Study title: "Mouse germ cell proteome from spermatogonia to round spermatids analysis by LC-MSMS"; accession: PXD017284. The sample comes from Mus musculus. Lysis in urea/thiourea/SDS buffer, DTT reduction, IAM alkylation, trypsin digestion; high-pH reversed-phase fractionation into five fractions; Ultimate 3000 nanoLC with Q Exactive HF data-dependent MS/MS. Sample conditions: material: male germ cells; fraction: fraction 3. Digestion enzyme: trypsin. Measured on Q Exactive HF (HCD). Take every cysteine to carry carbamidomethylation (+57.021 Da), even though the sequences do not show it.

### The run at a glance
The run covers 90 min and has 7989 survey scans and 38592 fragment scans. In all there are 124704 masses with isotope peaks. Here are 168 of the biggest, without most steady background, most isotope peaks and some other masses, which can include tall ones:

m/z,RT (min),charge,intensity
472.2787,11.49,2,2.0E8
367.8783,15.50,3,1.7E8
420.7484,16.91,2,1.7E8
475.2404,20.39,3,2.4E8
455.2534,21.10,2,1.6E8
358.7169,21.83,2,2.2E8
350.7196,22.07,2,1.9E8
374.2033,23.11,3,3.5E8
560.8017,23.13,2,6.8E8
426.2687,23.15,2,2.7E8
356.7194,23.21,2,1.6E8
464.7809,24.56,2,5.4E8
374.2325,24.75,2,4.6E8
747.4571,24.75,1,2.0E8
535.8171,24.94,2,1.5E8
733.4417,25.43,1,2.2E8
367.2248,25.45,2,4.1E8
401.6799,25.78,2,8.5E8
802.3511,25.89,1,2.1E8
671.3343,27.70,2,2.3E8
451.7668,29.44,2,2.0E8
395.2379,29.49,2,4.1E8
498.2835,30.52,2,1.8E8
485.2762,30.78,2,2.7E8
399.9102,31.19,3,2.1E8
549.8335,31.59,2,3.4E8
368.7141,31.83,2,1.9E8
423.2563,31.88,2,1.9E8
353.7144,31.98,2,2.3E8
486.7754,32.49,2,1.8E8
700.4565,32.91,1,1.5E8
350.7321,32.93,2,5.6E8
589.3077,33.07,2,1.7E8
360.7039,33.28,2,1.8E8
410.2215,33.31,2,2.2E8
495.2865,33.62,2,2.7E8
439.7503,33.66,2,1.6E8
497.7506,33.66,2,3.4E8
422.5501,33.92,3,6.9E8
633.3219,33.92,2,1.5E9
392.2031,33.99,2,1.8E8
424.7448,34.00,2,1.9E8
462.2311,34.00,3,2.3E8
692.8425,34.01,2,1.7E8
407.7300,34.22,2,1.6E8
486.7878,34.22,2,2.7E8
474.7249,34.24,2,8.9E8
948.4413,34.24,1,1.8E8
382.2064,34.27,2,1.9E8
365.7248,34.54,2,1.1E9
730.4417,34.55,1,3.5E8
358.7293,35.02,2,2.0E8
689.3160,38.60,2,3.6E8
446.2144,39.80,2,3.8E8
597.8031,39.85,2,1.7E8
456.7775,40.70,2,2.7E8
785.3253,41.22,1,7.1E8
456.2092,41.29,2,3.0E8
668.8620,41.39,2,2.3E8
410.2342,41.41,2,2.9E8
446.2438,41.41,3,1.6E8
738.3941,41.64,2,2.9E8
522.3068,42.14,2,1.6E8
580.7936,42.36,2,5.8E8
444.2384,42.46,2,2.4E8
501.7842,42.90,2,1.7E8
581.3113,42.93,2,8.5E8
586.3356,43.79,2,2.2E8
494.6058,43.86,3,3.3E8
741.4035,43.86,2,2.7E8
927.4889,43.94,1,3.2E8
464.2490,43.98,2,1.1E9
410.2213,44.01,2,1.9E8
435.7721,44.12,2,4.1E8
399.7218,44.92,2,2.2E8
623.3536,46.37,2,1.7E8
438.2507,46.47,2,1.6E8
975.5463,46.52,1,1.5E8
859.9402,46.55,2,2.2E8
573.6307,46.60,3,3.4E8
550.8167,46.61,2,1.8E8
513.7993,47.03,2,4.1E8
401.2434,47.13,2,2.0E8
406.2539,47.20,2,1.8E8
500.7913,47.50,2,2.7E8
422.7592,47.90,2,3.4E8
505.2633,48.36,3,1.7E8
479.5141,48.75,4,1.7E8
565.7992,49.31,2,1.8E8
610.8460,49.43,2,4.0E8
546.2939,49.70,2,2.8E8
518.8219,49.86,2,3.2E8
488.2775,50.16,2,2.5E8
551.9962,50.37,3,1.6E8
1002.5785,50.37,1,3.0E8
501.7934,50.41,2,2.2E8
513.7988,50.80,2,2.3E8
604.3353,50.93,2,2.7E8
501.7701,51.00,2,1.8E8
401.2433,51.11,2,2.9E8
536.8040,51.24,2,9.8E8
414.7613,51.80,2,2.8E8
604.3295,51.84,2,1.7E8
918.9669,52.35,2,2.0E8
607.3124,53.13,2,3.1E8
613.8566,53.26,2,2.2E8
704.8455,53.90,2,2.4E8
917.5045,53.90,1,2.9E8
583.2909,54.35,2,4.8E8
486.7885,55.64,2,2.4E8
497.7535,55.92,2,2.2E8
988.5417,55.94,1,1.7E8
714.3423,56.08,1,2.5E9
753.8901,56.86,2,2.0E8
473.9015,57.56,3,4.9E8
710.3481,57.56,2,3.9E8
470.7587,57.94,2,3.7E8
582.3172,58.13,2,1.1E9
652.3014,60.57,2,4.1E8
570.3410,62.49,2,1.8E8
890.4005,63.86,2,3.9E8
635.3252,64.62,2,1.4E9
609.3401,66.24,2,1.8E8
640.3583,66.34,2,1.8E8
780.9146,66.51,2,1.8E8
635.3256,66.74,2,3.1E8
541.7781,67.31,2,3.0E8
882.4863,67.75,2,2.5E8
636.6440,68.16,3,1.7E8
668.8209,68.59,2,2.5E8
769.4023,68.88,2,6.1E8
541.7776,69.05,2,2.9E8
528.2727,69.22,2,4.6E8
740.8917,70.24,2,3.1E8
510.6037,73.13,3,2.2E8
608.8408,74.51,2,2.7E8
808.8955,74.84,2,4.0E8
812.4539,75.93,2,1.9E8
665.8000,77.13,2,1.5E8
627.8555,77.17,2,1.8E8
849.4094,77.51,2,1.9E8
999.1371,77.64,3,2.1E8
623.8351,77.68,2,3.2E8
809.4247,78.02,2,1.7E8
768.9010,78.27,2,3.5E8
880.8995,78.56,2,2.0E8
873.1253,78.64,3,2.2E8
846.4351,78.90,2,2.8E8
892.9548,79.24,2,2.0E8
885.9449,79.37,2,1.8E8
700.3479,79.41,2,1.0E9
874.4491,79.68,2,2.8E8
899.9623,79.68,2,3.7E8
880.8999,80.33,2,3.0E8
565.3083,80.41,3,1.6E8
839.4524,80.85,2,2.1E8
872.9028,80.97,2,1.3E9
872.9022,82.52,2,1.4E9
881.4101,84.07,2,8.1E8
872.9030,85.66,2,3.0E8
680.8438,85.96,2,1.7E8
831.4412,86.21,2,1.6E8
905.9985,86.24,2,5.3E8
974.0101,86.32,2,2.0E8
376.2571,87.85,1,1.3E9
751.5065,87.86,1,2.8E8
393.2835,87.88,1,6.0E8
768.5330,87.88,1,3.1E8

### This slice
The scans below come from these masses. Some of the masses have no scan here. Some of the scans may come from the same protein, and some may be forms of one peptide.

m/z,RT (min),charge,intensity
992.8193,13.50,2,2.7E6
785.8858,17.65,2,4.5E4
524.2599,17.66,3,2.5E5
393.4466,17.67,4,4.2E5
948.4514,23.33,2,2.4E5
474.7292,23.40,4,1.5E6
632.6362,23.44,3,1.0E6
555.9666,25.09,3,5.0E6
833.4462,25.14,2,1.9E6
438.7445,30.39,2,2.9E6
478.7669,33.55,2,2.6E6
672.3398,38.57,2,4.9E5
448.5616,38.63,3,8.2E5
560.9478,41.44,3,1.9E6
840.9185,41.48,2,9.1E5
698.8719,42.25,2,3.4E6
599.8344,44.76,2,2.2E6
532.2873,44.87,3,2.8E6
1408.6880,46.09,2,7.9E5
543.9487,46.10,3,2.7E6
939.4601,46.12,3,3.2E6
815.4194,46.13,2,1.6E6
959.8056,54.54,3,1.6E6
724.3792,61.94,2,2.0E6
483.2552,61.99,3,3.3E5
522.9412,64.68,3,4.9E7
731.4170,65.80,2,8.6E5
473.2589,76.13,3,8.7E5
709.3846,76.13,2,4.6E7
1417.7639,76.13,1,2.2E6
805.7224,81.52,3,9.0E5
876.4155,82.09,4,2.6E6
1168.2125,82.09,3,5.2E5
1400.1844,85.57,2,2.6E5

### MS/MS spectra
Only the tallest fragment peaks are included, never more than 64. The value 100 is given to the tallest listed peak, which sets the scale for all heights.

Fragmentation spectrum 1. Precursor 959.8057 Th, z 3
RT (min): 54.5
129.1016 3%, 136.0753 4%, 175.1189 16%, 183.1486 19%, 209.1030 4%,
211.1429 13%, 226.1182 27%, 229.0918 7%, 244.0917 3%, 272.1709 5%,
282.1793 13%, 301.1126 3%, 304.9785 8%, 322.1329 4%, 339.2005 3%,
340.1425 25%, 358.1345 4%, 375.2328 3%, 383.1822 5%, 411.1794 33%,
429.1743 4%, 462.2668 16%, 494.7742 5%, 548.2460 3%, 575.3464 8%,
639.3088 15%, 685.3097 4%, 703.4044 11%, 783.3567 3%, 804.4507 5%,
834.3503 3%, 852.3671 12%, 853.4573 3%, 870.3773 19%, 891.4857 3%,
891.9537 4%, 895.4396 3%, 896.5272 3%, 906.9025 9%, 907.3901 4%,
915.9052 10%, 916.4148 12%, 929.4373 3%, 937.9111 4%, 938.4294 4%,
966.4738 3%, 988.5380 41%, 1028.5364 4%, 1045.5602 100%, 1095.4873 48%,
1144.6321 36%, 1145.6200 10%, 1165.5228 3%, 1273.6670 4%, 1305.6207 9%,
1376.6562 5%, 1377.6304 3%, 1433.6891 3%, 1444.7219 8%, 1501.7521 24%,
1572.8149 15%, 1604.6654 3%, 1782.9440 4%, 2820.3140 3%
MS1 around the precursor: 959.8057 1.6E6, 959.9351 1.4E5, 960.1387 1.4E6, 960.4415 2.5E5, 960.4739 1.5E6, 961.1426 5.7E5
Call: AMHAPSTSSPQPLAGGNEVGPSTQLSSLR [confident]
Ion assignments: 175.12 y1; 375.23 y3; 462.27 y4; 575.35 y5; 703.40 y6; 804.45 y7; 891.49 y8; 988.54 y9; 494.77 y9++; 1045.56 y10; 1144.63 y11; 1273.67 y12; 1444.72 y14; 1501.75 y15; 1572.81 y16; 1782.94 y18; 891.95 y18++; 340.14 b3; 411.18 b4; 783.36 b8; 870.38 b9; 1095.49 b11; 548.25 b11++; 1305.62 b13; 1376.66 b14; 1433.69 b15; 1028.54 y10-NH3; 322.13 b3-H2O; 852.37 b9-H2O; 383.18 a4; 183.15 int PL-CO; 209.10 int HA; 211.14 int PL; 226.12 int PQ; 229.09 int GGN; 244.09 int NE; 282.18 int PLA; 301.11 int GNE; 339.20 int QPL; 358.13 int GGNE

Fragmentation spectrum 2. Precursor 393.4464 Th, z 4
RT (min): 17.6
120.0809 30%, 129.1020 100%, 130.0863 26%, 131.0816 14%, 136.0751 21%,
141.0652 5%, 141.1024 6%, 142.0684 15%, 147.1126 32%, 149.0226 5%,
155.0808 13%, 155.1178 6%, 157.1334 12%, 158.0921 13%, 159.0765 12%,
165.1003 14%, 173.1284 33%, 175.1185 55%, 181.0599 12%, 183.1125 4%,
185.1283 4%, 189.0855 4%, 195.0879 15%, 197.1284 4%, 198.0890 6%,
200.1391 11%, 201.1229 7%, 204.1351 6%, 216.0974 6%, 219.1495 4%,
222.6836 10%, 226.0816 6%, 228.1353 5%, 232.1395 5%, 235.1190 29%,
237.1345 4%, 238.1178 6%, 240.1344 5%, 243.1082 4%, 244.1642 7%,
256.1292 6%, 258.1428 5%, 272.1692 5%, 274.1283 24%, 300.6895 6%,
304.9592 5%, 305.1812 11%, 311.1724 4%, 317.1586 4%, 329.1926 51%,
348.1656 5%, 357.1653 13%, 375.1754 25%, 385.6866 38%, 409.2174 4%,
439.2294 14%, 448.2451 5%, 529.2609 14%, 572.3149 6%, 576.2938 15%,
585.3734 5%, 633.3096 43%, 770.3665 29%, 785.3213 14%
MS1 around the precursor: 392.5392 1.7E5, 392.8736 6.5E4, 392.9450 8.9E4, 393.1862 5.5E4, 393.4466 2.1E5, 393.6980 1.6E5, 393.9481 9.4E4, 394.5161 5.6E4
Call: ASQNISTVHGHYTR [confident]
Ion assignments: 175.12 y1; 439.23 y3; 576.29 y4; 633.31 y5; 317.16 y5++; 770.37 y6; 385.69 y6++; 529.26 y9++; 159.08 b2; 158.09 y1-NH3; 141.07 b2-H2O; 131.08 a2; 136.08 imm(Y)

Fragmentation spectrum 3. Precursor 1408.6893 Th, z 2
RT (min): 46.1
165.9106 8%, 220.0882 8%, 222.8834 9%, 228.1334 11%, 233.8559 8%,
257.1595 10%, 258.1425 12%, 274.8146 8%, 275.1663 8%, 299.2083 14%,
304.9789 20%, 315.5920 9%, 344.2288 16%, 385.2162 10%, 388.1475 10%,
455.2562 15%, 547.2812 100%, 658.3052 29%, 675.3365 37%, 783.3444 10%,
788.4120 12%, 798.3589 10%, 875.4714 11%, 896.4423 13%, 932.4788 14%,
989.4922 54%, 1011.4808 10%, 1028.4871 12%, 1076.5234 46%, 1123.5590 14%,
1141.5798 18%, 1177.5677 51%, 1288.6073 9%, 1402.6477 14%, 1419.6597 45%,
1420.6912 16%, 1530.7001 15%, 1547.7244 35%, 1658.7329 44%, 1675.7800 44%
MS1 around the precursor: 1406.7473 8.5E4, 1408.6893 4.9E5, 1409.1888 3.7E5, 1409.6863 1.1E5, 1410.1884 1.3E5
Call: VGGLQGSDSLNIQQNQTSGGSLQGSQQK [confident]
Ion assignments: 275.17 y2; 547.28 y5; 675.34 y6; 788.41 y7; 932.48 y9; 989.49 y10; 1076.52 y11; 1177.57 y12; 1419.66 y14; 1547.72 y15; 1675.78 y16; 455.26 b5; 1028.49 b11; 1141.58 b12; 257.16 y2-H2O; 258.14 y2-NH3; 385.22 y3-H2O; 658.31 y6-NH3; 1288.61 y13-NH3; 1402.65 y14-NH3; 1530.70 y15-NH3; 1658.73 y16-NH3; 783.34 b9-H2O; 896.44 b10-H2O; 1011.48 b11-NH3; 1123.56 b12-H2O; 228.13 int LN

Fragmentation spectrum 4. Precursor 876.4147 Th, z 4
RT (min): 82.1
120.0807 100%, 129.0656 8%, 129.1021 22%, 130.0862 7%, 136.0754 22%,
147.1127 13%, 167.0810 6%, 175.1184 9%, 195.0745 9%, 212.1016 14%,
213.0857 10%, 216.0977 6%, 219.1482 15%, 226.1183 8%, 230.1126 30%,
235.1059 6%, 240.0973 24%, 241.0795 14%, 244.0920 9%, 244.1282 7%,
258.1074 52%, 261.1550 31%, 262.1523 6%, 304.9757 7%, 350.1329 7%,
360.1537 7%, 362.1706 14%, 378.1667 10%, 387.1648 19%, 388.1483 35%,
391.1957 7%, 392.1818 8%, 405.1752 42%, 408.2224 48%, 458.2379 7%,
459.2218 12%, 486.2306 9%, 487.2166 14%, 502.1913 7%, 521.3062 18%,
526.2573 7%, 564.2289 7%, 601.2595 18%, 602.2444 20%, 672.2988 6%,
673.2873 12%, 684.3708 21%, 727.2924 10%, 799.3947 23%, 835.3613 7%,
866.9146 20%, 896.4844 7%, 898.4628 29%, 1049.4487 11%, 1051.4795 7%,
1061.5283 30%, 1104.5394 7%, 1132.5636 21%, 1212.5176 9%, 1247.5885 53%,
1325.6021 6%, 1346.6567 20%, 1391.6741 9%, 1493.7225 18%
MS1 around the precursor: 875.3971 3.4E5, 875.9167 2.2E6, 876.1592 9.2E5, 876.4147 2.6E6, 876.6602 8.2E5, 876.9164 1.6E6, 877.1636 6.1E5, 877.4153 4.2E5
Call: NEGNSPSSFDFLNDSSSLLVGHWDGHLSLVDR via the M+1 peak [unlikely]; NEGNSPSSFDFLN[Deamidated]DSSSLLVGHWDGHLSLVDR [unlikely]
Ion assignments, taking the likeliest candidate: 175.12 y1; 896.48 y8; 1391.67 y12; 244.09 b2; 502.19 b5; 216.10 a2; 120.08 imm(F)

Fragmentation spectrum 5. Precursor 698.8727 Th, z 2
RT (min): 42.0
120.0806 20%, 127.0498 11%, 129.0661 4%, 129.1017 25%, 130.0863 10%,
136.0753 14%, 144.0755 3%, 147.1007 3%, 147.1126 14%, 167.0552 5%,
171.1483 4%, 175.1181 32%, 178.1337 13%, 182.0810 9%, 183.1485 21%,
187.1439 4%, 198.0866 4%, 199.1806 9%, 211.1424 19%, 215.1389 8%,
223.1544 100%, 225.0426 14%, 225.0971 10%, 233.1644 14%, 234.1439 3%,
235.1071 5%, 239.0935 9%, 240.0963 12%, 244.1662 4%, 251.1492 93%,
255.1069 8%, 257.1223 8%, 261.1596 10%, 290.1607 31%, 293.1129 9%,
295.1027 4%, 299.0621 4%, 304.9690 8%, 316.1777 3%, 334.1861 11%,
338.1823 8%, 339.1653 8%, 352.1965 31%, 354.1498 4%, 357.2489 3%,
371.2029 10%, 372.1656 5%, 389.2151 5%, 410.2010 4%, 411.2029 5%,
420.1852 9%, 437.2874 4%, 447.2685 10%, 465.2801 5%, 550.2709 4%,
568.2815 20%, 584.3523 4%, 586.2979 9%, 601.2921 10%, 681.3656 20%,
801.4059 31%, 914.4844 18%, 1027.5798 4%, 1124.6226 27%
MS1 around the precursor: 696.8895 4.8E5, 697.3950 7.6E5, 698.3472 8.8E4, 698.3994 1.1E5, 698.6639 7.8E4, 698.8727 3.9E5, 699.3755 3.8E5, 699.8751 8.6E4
Call: GSQPLISLTEHSK [confident]
Ion assignments: 147.11 y1; 234.14 y2; 371.20 y3; 601.29 y5; 801.41 y7; 914.48 y8; 1027.58 y9; 1124.62 y10; 129.10 y1-H2O; 130.09 y1-NH3; 127.05 b2-H2O; 255.11 b3-H2O

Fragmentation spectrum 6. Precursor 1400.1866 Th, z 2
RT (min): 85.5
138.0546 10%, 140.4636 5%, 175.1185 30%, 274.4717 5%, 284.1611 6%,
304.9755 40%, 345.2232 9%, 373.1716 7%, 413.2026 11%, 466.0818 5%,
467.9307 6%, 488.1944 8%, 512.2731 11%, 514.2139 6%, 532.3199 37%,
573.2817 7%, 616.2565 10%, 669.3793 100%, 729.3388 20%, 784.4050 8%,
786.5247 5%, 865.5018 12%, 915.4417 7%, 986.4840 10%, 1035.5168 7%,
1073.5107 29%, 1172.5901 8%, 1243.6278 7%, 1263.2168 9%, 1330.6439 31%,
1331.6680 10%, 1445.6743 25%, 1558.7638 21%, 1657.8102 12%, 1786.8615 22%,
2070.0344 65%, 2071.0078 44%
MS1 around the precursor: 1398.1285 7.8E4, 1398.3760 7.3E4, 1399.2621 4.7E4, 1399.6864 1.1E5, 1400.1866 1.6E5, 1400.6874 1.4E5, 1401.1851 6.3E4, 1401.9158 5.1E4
Call: LDDSGIGAPSVEVLDSAVSAMDHPFLR via the M+1 peak [confident]
Ion assignments: 175.12 y1; 532.32 y4; 669.38 y5; 784.41 y6; 915.44 y7; 986.48 y8; 1073.51 y9; 1172.59 y10; 1243.63 y11; 1330.64 y12; 1445.67 y13; 1558.76 y14; 1657.81 y15; 1786.86 y16; 2070.03 y19; 1035.52 y19++; 488.19 b5; 729.34 b8; 284.16 int PSV; 373.17 int DSGI; 413.20 int PSVE

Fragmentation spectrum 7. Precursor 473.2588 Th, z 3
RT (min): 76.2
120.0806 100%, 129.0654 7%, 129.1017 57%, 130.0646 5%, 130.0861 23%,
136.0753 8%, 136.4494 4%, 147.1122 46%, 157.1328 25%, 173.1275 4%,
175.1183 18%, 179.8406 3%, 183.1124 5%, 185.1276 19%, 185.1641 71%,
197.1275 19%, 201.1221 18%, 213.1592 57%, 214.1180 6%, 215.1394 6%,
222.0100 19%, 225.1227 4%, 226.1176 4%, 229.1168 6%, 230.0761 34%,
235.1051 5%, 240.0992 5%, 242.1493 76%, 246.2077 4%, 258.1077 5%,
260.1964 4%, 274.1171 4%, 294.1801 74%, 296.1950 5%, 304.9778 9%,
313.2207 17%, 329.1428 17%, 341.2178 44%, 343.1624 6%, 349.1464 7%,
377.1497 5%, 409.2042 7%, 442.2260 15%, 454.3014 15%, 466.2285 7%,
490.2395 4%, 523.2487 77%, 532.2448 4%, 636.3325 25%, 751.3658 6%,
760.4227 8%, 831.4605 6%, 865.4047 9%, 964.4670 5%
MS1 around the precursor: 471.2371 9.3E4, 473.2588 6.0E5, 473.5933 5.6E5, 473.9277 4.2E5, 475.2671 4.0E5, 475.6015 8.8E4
Call: GALVIVNDLGGDFK [confident]
Ion assignments: 147.11 y1; 294.18 y2; 409.20 y3; 466.23 y4; 523.25 y5; 636.33 y6; 751.37 y7; 865.40 y8; 964.47 y9; 129.07 b2; 242.15 b3; 341.22 b4; 454.30 b5; 129.10 y1-H2O; 130.09 y1-NH3; 313.22 a4; 157.13 int AL-CO; 185.13 int AL; 185.16 int LV-CO; 201.12 int DL-CO; 213.16 int LV; 214.12 int VN; 229.12 int DL; 230.08 int ND; 329.14 int VND; 343.16 int NDL; 442.23 int IVND; 120.08 imm(F)

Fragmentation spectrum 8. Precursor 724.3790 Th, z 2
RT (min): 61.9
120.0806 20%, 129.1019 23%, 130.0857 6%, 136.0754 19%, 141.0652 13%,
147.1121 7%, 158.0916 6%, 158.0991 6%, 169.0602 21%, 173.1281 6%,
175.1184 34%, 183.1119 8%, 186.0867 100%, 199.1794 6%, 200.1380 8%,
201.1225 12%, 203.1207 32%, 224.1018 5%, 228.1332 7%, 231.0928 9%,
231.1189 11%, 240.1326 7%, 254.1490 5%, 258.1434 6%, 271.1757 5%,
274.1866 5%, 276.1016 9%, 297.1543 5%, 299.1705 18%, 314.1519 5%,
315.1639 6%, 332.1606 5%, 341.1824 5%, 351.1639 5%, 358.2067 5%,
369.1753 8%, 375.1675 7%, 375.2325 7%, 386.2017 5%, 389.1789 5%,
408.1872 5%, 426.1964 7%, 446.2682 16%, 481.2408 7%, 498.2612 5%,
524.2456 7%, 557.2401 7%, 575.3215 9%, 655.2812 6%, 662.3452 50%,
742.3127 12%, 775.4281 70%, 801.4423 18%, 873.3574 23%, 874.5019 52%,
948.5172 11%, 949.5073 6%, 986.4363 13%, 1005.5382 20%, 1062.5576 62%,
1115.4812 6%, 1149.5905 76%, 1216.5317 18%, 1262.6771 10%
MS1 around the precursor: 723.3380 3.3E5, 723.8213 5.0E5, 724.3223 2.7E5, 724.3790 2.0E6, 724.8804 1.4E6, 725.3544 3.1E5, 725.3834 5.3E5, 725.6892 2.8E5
Call: ANLSGMVISEATVR [confident]
Ion assignments: 175.12 y1; 274.19 y2; 375.23 y3; 446.27 y4; 662.35 y6; 775.43 y7; 874.50 y8; 1005.54 y9; 1062.56 y10; 1149.59 y11; 1262.68 y12; 186.09 b2; 299.17 b3; 386.20 b4; 358.21 y3-NH3; 169.06 b2-NH3; 369.18 b4-NH3; 426.20 b5-NH3; 557.24 b6-NH3; 158.09 a2; 271.18 a3; 173.13 int LS-CO; 183.11 int LS-H2O; 200.14 int NL-CO; 201.12 int LS; 228.13 int NL; 240.13 int LSG-H2O; 258.14 int LSG; 276.10 int SGM; 297.15 int NLS-H2O; 315.16 int NLS; 375.17 int SGMV

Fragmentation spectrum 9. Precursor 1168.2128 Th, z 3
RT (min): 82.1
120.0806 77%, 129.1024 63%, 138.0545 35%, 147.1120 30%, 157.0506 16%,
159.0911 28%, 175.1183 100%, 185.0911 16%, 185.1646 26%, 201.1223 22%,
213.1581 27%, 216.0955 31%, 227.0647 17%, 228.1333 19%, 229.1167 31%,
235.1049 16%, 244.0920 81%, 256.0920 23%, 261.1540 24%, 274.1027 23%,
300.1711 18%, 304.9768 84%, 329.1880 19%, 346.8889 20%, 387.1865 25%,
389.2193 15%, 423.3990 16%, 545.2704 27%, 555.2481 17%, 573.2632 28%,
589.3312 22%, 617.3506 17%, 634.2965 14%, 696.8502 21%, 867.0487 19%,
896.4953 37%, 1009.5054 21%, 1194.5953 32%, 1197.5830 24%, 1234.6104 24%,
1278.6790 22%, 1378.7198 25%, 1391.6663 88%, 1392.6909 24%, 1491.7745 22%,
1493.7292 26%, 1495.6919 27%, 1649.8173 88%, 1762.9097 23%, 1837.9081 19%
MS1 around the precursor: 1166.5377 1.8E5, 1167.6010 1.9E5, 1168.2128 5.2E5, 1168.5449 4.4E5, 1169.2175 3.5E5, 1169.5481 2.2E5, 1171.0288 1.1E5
Call: NEGNSPSSFDFLNDSSSLLVGHWDGHLSLVDR via the M+1 peak [possible]; NEGNSPSSFDFLN[Deamidated]DSSSLLVGHWDGHLSLVDR [unlikely]
Ion assignments, taking the likeliest candidate: 175.12 y1; 389.22 y3; 589.33 y5; 896.50 y8; 1197.58 y10; 1391.67 y12; 244.09 b2; 227.06 b2-NH3; 216.10 a2; 120.08 imm(F); 159.09 imm(W)

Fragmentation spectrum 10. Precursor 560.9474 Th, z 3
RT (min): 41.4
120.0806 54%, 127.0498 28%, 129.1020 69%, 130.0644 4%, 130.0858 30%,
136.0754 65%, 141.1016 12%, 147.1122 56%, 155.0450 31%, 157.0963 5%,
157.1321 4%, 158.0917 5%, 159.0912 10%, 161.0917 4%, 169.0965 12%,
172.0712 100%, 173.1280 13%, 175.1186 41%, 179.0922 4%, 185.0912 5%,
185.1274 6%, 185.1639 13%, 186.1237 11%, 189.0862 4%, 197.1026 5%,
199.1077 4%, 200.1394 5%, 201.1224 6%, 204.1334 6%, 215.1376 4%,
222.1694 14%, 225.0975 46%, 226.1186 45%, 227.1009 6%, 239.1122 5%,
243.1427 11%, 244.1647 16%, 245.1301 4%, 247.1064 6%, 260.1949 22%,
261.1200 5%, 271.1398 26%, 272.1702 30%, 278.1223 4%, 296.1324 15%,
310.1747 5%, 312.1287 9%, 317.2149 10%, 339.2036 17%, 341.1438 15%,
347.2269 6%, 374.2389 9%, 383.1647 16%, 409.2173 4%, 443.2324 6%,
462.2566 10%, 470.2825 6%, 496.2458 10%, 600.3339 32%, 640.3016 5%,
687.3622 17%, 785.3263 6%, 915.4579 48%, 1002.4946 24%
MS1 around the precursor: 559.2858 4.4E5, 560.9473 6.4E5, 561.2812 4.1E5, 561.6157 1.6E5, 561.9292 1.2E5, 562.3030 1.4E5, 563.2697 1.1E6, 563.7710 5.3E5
Call: GNVLASHSPMSPENIK [confident]
Ion assignments: 147.11 y1; 260.19 y2; 374.24 y3; 600.33 y5; 687.36 y6; 915.46 y8; 1002.49 y9; 172.07 b2; 271.14 b3; 129.10 y1-H2O; 130.09 y1-NH3; 640.30 y12-H2O++; 155.05 b2-NH3; 243.14 a3; 278.12 int ASH-H2O; 296.13 int ASH; 312.13 int SHS; 341.14 int PEN; 383.16 int ASHS; 409.22 int LASH

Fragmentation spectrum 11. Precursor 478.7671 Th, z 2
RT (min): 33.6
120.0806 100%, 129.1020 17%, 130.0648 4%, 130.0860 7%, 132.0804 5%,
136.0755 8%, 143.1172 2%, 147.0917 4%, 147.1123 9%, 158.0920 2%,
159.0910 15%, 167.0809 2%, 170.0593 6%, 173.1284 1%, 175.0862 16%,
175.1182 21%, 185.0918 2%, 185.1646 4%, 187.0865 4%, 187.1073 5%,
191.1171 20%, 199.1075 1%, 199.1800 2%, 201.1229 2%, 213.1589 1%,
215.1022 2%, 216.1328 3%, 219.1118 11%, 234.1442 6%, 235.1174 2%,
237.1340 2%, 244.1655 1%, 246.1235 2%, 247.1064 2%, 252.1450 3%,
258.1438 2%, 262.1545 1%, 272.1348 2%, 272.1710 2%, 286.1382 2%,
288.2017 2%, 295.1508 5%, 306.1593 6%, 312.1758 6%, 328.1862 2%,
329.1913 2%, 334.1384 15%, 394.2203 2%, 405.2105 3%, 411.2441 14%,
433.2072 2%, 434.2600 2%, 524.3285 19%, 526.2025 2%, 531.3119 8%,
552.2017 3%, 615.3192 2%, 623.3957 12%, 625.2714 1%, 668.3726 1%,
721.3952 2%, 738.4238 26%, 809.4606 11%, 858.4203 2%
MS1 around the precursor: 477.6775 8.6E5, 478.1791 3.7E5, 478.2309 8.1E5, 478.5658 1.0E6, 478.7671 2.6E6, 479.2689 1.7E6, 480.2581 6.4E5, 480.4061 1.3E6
Call: FADVIVHR [confident]
Ion assignments: 175.12 y1; 312.18 y2; 411.24 y3; 524.33 y4; 623.40 y5; 738.42 y6; 809.46 y7; 219.11 b2; 334.14 b3; 433.21 b4; 158.09 y1-NH3; 295.15 y2-NH3; 394.22 y3-NH3; 721.40 y6-NH3; 191.12 a2; 405.21 a4; 185.16 int VI-CO; 187.11 int DV-CO; 213.16 int VI; 215.10 int DV; 237.13 int VH; 286.14 int ADV; 328.19 int DVI; 120.08 imm(F)

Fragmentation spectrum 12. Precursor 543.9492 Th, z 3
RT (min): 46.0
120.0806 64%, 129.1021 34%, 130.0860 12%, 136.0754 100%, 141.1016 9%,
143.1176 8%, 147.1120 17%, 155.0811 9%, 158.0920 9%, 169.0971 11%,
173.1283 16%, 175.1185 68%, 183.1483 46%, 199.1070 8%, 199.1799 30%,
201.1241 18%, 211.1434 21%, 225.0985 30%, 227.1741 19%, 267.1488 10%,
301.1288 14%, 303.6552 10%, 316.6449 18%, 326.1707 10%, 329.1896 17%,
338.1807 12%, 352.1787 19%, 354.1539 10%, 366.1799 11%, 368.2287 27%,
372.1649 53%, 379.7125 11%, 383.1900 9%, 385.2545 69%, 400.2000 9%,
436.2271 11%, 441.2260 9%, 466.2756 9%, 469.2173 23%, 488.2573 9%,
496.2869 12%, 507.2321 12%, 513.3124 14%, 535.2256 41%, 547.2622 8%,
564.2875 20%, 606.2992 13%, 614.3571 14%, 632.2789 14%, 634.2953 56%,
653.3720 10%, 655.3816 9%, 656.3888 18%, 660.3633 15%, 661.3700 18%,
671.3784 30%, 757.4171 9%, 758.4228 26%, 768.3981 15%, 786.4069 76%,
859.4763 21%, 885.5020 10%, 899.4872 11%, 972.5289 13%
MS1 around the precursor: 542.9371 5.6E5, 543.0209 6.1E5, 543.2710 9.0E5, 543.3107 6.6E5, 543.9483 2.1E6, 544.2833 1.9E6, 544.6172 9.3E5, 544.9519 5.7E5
Call: AYHYVPLN[Deamidated]GTQPIR [probable]
Ion assignments: 175.12 y1; 385.25 y3; 513.31 y4; 614.36 y5; 671.38 y6; 786.41 y7; 899.49 y8; 372.16 b3; 535.23 b4; 634.30 b5; 366.18 b6++; 158.09 y1-NH3; 368.23 y3-NH3; 496.29 y4-NH3; 653.37 y6-H2O; 768.40 y7-H2O; 354.15 b3-H2O; 507.23 a4; 606.30 a5; 183.15 int PL-CO; 211.14 int PL; 301.13 int YH; 326.17 int PLN[Deamidated]; 383.19 int PLN[Deamidated]G; 136.08 imm(Y)

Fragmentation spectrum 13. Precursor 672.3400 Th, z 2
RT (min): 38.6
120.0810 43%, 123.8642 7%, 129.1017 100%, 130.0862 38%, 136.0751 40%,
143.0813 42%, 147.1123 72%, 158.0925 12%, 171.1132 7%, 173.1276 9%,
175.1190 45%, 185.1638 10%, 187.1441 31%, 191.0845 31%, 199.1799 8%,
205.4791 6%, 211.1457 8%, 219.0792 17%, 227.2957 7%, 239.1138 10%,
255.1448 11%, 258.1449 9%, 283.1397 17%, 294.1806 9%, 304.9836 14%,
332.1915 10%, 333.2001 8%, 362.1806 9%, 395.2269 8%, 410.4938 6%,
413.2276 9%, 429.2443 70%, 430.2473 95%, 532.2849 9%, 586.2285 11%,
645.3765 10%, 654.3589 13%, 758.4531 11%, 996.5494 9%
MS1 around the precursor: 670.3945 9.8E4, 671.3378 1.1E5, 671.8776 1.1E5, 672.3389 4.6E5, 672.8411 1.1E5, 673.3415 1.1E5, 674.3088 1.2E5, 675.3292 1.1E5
Call: SMETHIIHTFK [confident]
Ion assignments: 147.11 y1; 294.18 y2; 395.23 y3; 532.28 y4; 645.38 y5; 758.45 y6; 996.55 y8; 219.08 b2; 586.23 b5; 129.10 y1-H2O; 130.09 y1-NH3; 191.08 a2; 120.08 imm(F)

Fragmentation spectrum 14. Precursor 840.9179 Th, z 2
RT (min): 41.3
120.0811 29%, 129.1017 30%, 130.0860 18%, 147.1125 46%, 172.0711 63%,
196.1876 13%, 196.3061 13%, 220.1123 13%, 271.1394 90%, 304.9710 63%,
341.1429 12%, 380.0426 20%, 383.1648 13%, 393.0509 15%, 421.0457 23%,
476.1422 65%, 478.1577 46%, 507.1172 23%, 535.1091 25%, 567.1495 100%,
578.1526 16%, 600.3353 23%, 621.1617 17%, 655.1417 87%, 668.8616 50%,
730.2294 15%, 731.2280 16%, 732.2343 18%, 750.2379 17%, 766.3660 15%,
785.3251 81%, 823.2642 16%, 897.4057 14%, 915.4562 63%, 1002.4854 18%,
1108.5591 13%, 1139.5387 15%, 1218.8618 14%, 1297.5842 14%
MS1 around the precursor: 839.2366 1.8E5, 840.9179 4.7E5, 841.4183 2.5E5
The same neutral mass as scan 10, in a different charge state and at about the same time. Shared peaks include scan 10's b2, b3, y1, y5, y8 and y9.
Call: GNVLASHSPMSPENIK [probable]
Ion assignments: 147.11 y1; 600.34 y5; 915.46 y8; 1002.49 y9; 1139.54 y10; 172.07 b2; 271.14 b3; 129.10 y1-H2O; 130.09 y1-NH3; 341.14 int PEN; 383.16 int ASHS

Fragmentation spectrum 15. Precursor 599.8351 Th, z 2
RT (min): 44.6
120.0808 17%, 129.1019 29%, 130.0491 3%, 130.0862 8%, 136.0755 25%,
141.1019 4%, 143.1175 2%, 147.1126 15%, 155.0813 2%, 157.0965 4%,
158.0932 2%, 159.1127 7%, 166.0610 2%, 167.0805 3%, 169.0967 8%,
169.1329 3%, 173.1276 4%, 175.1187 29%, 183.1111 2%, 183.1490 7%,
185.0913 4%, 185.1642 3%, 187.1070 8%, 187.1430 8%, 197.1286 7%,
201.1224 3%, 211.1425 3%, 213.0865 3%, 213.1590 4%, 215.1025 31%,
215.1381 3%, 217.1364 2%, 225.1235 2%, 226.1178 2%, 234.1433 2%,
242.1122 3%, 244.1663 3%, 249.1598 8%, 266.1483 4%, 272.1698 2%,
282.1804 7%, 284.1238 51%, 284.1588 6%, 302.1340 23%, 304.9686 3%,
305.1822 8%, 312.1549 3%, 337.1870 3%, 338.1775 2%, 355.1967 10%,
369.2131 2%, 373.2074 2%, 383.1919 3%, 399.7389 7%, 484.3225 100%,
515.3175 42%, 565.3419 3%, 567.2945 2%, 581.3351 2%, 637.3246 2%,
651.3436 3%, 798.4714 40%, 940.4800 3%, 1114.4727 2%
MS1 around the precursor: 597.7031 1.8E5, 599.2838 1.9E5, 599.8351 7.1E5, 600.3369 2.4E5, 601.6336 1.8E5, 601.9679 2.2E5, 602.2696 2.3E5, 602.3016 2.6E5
Call: VDSVPSVPLASK [confident]
Ion assignments: 147.11 y1; 234.14 y2; 305.18 y3; 515.32 y5; 798.47 y8; 399.74 y8++; 215.10 b2; 302.13 b3; 129.10 y1-H2O; 130.09 y1-NH3; 284.12 b3-H2O; 383.19 b4-H2O; 187.11 a2; 266.15 int SVP-H2O; 282.18 int PLA; 284.16 int SVP; 369.21 int PLAS

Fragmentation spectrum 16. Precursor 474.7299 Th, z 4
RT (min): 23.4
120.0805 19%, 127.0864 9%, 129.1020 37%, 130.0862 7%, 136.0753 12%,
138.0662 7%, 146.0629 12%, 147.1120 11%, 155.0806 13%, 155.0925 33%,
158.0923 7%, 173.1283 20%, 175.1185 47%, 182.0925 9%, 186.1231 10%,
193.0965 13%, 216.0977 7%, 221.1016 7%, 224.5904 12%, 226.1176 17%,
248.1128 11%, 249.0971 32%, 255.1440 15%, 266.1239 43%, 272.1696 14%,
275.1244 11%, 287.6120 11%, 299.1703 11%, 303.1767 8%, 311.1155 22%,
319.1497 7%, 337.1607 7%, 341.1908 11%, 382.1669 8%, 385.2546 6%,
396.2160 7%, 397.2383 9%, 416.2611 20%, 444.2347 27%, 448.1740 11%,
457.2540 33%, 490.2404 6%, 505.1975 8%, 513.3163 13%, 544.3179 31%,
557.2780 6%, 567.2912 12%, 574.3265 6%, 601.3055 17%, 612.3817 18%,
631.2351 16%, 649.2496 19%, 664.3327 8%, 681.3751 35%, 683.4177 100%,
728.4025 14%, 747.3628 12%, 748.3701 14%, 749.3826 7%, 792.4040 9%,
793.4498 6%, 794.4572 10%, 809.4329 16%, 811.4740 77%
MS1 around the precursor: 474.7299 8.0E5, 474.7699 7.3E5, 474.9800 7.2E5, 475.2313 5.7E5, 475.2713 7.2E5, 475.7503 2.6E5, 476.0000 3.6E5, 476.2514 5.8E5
Call: [Acetyl]-MHHGSGPQNVQHQLQR [confident]
Ion assignments: 175.12 y1; 303.18 y2; 416.26 y3; 544.32 y4; 681.38 y5; 341.19 y5++; 809.43 y6; 311.12 b2; 448.17 b3; 224.59 b3++; 505.20 b4; 649.25 b6; 158.09 y1-NH3; 792.40 y6-NH3; 567.29 y9-NH3++; 287.61 b5-H2O++; 631.24 b6-H2O; 146.06 a1
Likely co-fragmented peptide: HQAVQLPR/2 at m/z 474.77, with 266.12 b2; 272.17 y2; 337.16 b3; 385.25 y3; 612.38 y5; 683.42 y6; 811.47 y7

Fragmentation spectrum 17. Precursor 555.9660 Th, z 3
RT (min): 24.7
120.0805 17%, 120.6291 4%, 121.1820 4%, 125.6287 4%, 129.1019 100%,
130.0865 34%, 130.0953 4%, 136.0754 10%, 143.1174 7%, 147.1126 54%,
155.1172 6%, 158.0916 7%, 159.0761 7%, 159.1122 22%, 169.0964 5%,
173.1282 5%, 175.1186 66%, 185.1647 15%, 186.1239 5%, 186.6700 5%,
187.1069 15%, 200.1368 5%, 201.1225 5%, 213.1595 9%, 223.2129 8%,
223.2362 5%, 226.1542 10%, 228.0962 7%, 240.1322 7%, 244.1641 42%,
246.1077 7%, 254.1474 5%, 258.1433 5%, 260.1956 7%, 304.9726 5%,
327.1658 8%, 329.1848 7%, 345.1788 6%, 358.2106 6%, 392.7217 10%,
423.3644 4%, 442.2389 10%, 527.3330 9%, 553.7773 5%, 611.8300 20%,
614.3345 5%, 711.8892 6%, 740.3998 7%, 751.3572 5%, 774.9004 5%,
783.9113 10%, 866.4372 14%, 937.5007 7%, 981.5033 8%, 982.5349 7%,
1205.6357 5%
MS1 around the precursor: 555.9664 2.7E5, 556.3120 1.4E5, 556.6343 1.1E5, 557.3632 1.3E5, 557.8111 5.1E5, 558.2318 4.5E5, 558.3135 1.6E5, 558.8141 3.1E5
Call: VSGTVISRPPGQENPK [confident]
Ion assignments: 147.11 y1; 244.16 y2; 358.21 y3; 866.44 y8; 611.83 y11++; 711.89 y13++; 740.40 y14++; 783.91 y15++; 187.11 b2; 345.18 b4; 129.10 y1-H2O; 130.09 y1-NH3; 226.15 y2-H2O; 1205.64 y11-NH3; 774.90 y15-H2O++; 169.10 b2-H2O; 327.17 b4-H2O; 159.11 a2; 228.10 int SGT-H2O; 240.13 int GTV-H2O; 246.11 int SGT; 258.14 int GTV

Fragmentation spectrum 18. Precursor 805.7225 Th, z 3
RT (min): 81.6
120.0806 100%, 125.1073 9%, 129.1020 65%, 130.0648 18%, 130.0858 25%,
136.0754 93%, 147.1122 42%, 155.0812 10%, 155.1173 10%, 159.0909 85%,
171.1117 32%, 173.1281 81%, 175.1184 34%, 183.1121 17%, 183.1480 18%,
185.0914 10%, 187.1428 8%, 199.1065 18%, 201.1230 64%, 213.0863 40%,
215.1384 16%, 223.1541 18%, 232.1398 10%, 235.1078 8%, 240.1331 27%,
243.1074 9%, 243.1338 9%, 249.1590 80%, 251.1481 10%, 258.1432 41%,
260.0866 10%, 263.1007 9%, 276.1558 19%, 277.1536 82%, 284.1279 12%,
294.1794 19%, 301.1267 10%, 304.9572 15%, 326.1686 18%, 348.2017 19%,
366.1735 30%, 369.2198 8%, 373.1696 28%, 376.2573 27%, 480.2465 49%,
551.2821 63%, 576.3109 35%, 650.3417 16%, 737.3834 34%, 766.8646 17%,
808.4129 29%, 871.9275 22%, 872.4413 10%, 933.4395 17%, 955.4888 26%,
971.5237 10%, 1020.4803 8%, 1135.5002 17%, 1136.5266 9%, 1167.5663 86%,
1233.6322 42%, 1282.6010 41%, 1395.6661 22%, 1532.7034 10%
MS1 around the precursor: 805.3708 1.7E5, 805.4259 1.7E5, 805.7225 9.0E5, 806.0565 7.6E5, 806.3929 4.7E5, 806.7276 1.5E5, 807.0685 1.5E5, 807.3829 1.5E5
Call: LSGDWNPLHIDPDFASVAGFEK [confident]
Ion assignments: 147.11 y1; 276.16 y2; 480.25 y4; 551.28 y5; 650.34 y6; 737.38 y7; 808.41 y8; 955.49 y9; 1167.57 y11; 1282.60 y12; 1395.67 y13; 766.86 y14++; 871.93 y16++; 201.12 b2; 258.14 b3; 373.17 b4; 1020.48 b9; 129.10 y1-H2O; 130.09 y1-NH3; 183.11 b2-H2O; 240.13 b3-H2O; 173.13 a2; 171.11 int VA; 185.09 int DP-CO; 213.09 int DP; 223.15 int LH-CO; 235.11 int DF-CO; 251.15 int LH; 260.09 int SGD; 263.10 int DF; 301.13 int WN; 326.17 int IDP; 348.20 int PLH; 366.17 int HID; 576.31 int PLHID; 120.08 imm(F); 159.09 imm(W)

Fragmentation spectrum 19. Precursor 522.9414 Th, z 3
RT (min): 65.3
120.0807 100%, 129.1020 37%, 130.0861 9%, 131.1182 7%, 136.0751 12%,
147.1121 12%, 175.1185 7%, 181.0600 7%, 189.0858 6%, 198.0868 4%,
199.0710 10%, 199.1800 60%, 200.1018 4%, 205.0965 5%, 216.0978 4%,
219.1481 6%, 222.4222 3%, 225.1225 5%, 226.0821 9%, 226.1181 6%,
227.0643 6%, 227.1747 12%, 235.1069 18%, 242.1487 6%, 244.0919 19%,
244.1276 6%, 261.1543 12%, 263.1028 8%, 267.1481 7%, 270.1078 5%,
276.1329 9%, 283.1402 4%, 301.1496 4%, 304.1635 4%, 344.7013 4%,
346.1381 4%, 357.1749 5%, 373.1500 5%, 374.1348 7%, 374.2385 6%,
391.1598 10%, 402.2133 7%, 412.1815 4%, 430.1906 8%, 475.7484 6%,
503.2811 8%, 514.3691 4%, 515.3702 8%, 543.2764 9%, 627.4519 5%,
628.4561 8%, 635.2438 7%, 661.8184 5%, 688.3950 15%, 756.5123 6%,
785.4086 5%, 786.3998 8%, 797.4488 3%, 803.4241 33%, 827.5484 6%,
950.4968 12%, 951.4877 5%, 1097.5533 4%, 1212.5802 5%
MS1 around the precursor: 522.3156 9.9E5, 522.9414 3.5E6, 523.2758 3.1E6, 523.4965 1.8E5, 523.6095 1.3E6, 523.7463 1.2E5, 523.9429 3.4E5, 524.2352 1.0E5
Call: unassigned

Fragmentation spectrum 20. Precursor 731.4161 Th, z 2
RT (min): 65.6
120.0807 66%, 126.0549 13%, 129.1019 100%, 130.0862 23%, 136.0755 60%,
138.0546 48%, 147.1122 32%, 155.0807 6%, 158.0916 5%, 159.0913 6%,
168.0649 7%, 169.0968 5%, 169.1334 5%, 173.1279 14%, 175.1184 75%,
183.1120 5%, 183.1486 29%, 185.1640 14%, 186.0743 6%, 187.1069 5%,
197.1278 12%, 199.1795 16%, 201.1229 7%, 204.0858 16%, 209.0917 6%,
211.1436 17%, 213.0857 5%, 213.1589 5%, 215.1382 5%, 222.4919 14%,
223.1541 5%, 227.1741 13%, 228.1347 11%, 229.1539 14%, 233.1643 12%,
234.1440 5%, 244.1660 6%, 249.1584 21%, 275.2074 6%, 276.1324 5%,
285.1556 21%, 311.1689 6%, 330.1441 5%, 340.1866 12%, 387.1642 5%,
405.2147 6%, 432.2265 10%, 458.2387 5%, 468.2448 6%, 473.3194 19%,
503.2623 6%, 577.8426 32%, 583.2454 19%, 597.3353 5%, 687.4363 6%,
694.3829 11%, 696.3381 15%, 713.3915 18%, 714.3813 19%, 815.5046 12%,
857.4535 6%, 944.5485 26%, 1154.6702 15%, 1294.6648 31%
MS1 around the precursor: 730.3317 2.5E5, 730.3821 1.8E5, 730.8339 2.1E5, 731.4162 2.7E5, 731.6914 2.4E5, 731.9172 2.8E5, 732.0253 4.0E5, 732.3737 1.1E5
Call: [Gln->pyro-Glu]-QPVPLEQVEALKK [confident]
Ion assignments: 147.11 y1; 275.21 y2; 687.44 y6; 815.50 y7; 944.55 y8; 1154.67 y10; 577.84 y10++; 209.09 b2; 405.21 b4; 129.10 y1-H2O; 130.09 y1-NH3; 857.45 b8-NH3

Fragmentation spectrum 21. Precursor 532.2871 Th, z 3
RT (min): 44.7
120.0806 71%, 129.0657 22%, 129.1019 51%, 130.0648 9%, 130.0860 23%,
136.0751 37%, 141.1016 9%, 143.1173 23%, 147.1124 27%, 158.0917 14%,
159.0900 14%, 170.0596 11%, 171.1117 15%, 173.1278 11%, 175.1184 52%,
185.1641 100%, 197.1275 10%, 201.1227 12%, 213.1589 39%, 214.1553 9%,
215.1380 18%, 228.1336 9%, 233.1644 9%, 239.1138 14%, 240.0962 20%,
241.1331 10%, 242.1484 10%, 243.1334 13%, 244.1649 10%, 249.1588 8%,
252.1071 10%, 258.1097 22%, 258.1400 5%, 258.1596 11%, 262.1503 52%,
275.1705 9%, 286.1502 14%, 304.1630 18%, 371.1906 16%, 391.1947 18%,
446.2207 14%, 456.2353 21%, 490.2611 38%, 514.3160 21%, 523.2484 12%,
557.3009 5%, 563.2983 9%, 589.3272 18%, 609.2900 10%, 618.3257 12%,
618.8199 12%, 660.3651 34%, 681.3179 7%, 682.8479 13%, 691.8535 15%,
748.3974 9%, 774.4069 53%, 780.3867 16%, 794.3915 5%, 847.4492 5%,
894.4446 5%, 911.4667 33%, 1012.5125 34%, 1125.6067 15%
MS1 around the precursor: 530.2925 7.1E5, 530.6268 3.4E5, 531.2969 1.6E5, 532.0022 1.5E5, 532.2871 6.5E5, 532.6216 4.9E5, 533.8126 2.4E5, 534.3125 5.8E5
Call: VLEQLTHNAVVESR [confident]
Ion assignments: 175.12 y1; 262.15 y2; 391.19 y3; 490.26 y4; 589.33 y5; 660.37 y6; 774.41 y7; 911.47 y8; 456.24 y8++; 1012.51 y9; 1125.61 y10; 563.30 y10++; 691.85 y12++; 748.40 y13++; 213.16 b2; 158.09 y1-NH3; 894.44 y8-NH3; 618.33 y11-H2O++; 618.82 y11-NH3++; 682.85 y12-H2O++; 185.16 a2; 143.12 int AV-CO; 171.11 int AV; 197.13 int LT-H2O; 214.16 int QL-CO; 215.14 int LT; 239.11 int TH; 240.10 int EQ-H2O; 242.15 int QL; 243.13 int LE; 252.11 int HN; 258.11 int EQ; 371.19 int LEQ

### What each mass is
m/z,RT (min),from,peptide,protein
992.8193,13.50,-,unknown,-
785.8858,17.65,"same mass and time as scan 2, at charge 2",ASQNISTVHGHYTR,Jmjd1c
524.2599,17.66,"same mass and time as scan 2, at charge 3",ASQNISTVHGHYTR,Jmjd1c
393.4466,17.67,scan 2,ASQNISTVHGHYTR,Jmjd1c
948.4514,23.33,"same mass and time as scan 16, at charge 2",[Acetyl]-MHHGSGPQNVQHQLQR,Ep400
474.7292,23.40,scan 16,[Acetyl]-MHHGSGPQNVQHQLQR,Ep400
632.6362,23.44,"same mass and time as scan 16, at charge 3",[Acetyl]-MHHGSGPQNVQHQLQR,Ep400
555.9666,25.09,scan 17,VSGTVISRPPGQENPK,Dars2
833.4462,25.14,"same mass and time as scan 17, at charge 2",VSGTVISRPPGQENPK,Dars2
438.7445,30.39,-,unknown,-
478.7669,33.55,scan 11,FADVIVHR,Dis3l2
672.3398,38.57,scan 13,SMETHIIHTFK,Rfk
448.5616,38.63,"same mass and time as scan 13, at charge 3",SMETHIIHTFK,Rfk
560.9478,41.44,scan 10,GNVLASHSPMSPENIK,Dock3
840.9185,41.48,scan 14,GNVLASHSPMSPENIK,Dock3
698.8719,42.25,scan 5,GSQPLISLTEHSK,Wdr76
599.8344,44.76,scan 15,VDSVPSVPLASK,Jmjd1c
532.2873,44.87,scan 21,VLEQLTHNAVVESR,Ift122
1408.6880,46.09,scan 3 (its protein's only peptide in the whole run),VGGLQGSDSLNIQQNQTSGGSLQGSQQK,Sp1 (rests on one peptide)
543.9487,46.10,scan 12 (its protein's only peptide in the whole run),AYHYVPLN[Deamidated]GTQPIR,Fam221a (rests on one peptide)
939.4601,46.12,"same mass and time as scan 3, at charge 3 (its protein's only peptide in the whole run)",VGGLQGSDSLNIQQNQTSGGSLQGSQQK,Sp1 (rests on one peptide)
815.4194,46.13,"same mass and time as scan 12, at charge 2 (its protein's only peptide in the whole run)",AYHYVPLN[Deamidated]GTQPIR,Fam221a (rests on one peptide)
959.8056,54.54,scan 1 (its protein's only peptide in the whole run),AMHAPSTSSPQPLAGGNEVGPSTQLSSLR,Fam221a (rests on one peptide)
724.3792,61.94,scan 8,ANLSGMVISEATVR,Wdr76
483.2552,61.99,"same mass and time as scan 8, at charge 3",ANLSGMVISEATVR,Wdr76
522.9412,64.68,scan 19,unknown,-
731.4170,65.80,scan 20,[Gln->pyro-Glu]-QPVPLEQVEALKK,Uaca
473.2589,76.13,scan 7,GALVIVNDLGGDFK,Hsd17b4
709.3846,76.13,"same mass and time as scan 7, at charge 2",GALVIVNDLGGDFK,Hsd17b4
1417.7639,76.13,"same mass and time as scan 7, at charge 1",GALVIVNDLGGDFK,Hsd17b4
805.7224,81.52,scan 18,LSGDWNPLHIDPDFASVAGFEK,Hsd17b4
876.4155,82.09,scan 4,NEGNSPSSFDFLNDSSSLLVGHWDGHLSLVDR via the M+1 peak (only a guess),"Wdr76, if the peptide is right"
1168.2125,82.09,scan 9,NEGNSPSSFDFLNDSSSLLVGHWDGHLSLVDR via the M+1 peak (uncertain),"Wdr76, if the peptide is right"
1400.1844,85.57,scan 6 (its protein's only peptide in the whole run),LDDSGIGAPSVEVLDSAVSAMDHPFLR via the M+1 peak,Fam221a (rests on one peptide)

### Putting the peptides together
- Scans 1, 6 and 12: 3 peptides of Protein FAM221A (Fam221a, Q8C790). These scans cover residues 110-123 and 207-262 of its 301 residues.
- Scans 2 and 15: 2 peptides of Probable JmjC domain-containing histone demethylation protein 2C (Jmjd1c, Q69ZK6). These scans cover residues 84-97 and 1126-1137 of its 2350 residues.
- Scans 5 and 8: 2 peptides of WD repeat-containing protein 76 (Wdr76, A6PWY4). These scans cover residues 295-308 and 481-493 of its 622 residues. Scans 4 and 9 may belong here too.
- Scans 7 and 18: 2 peptides of Peroxisomal multifunctional enzyme type 2 (Hsd17b4, P51660). These scans cover residues 33-46 and 506-527 of its 735 residues.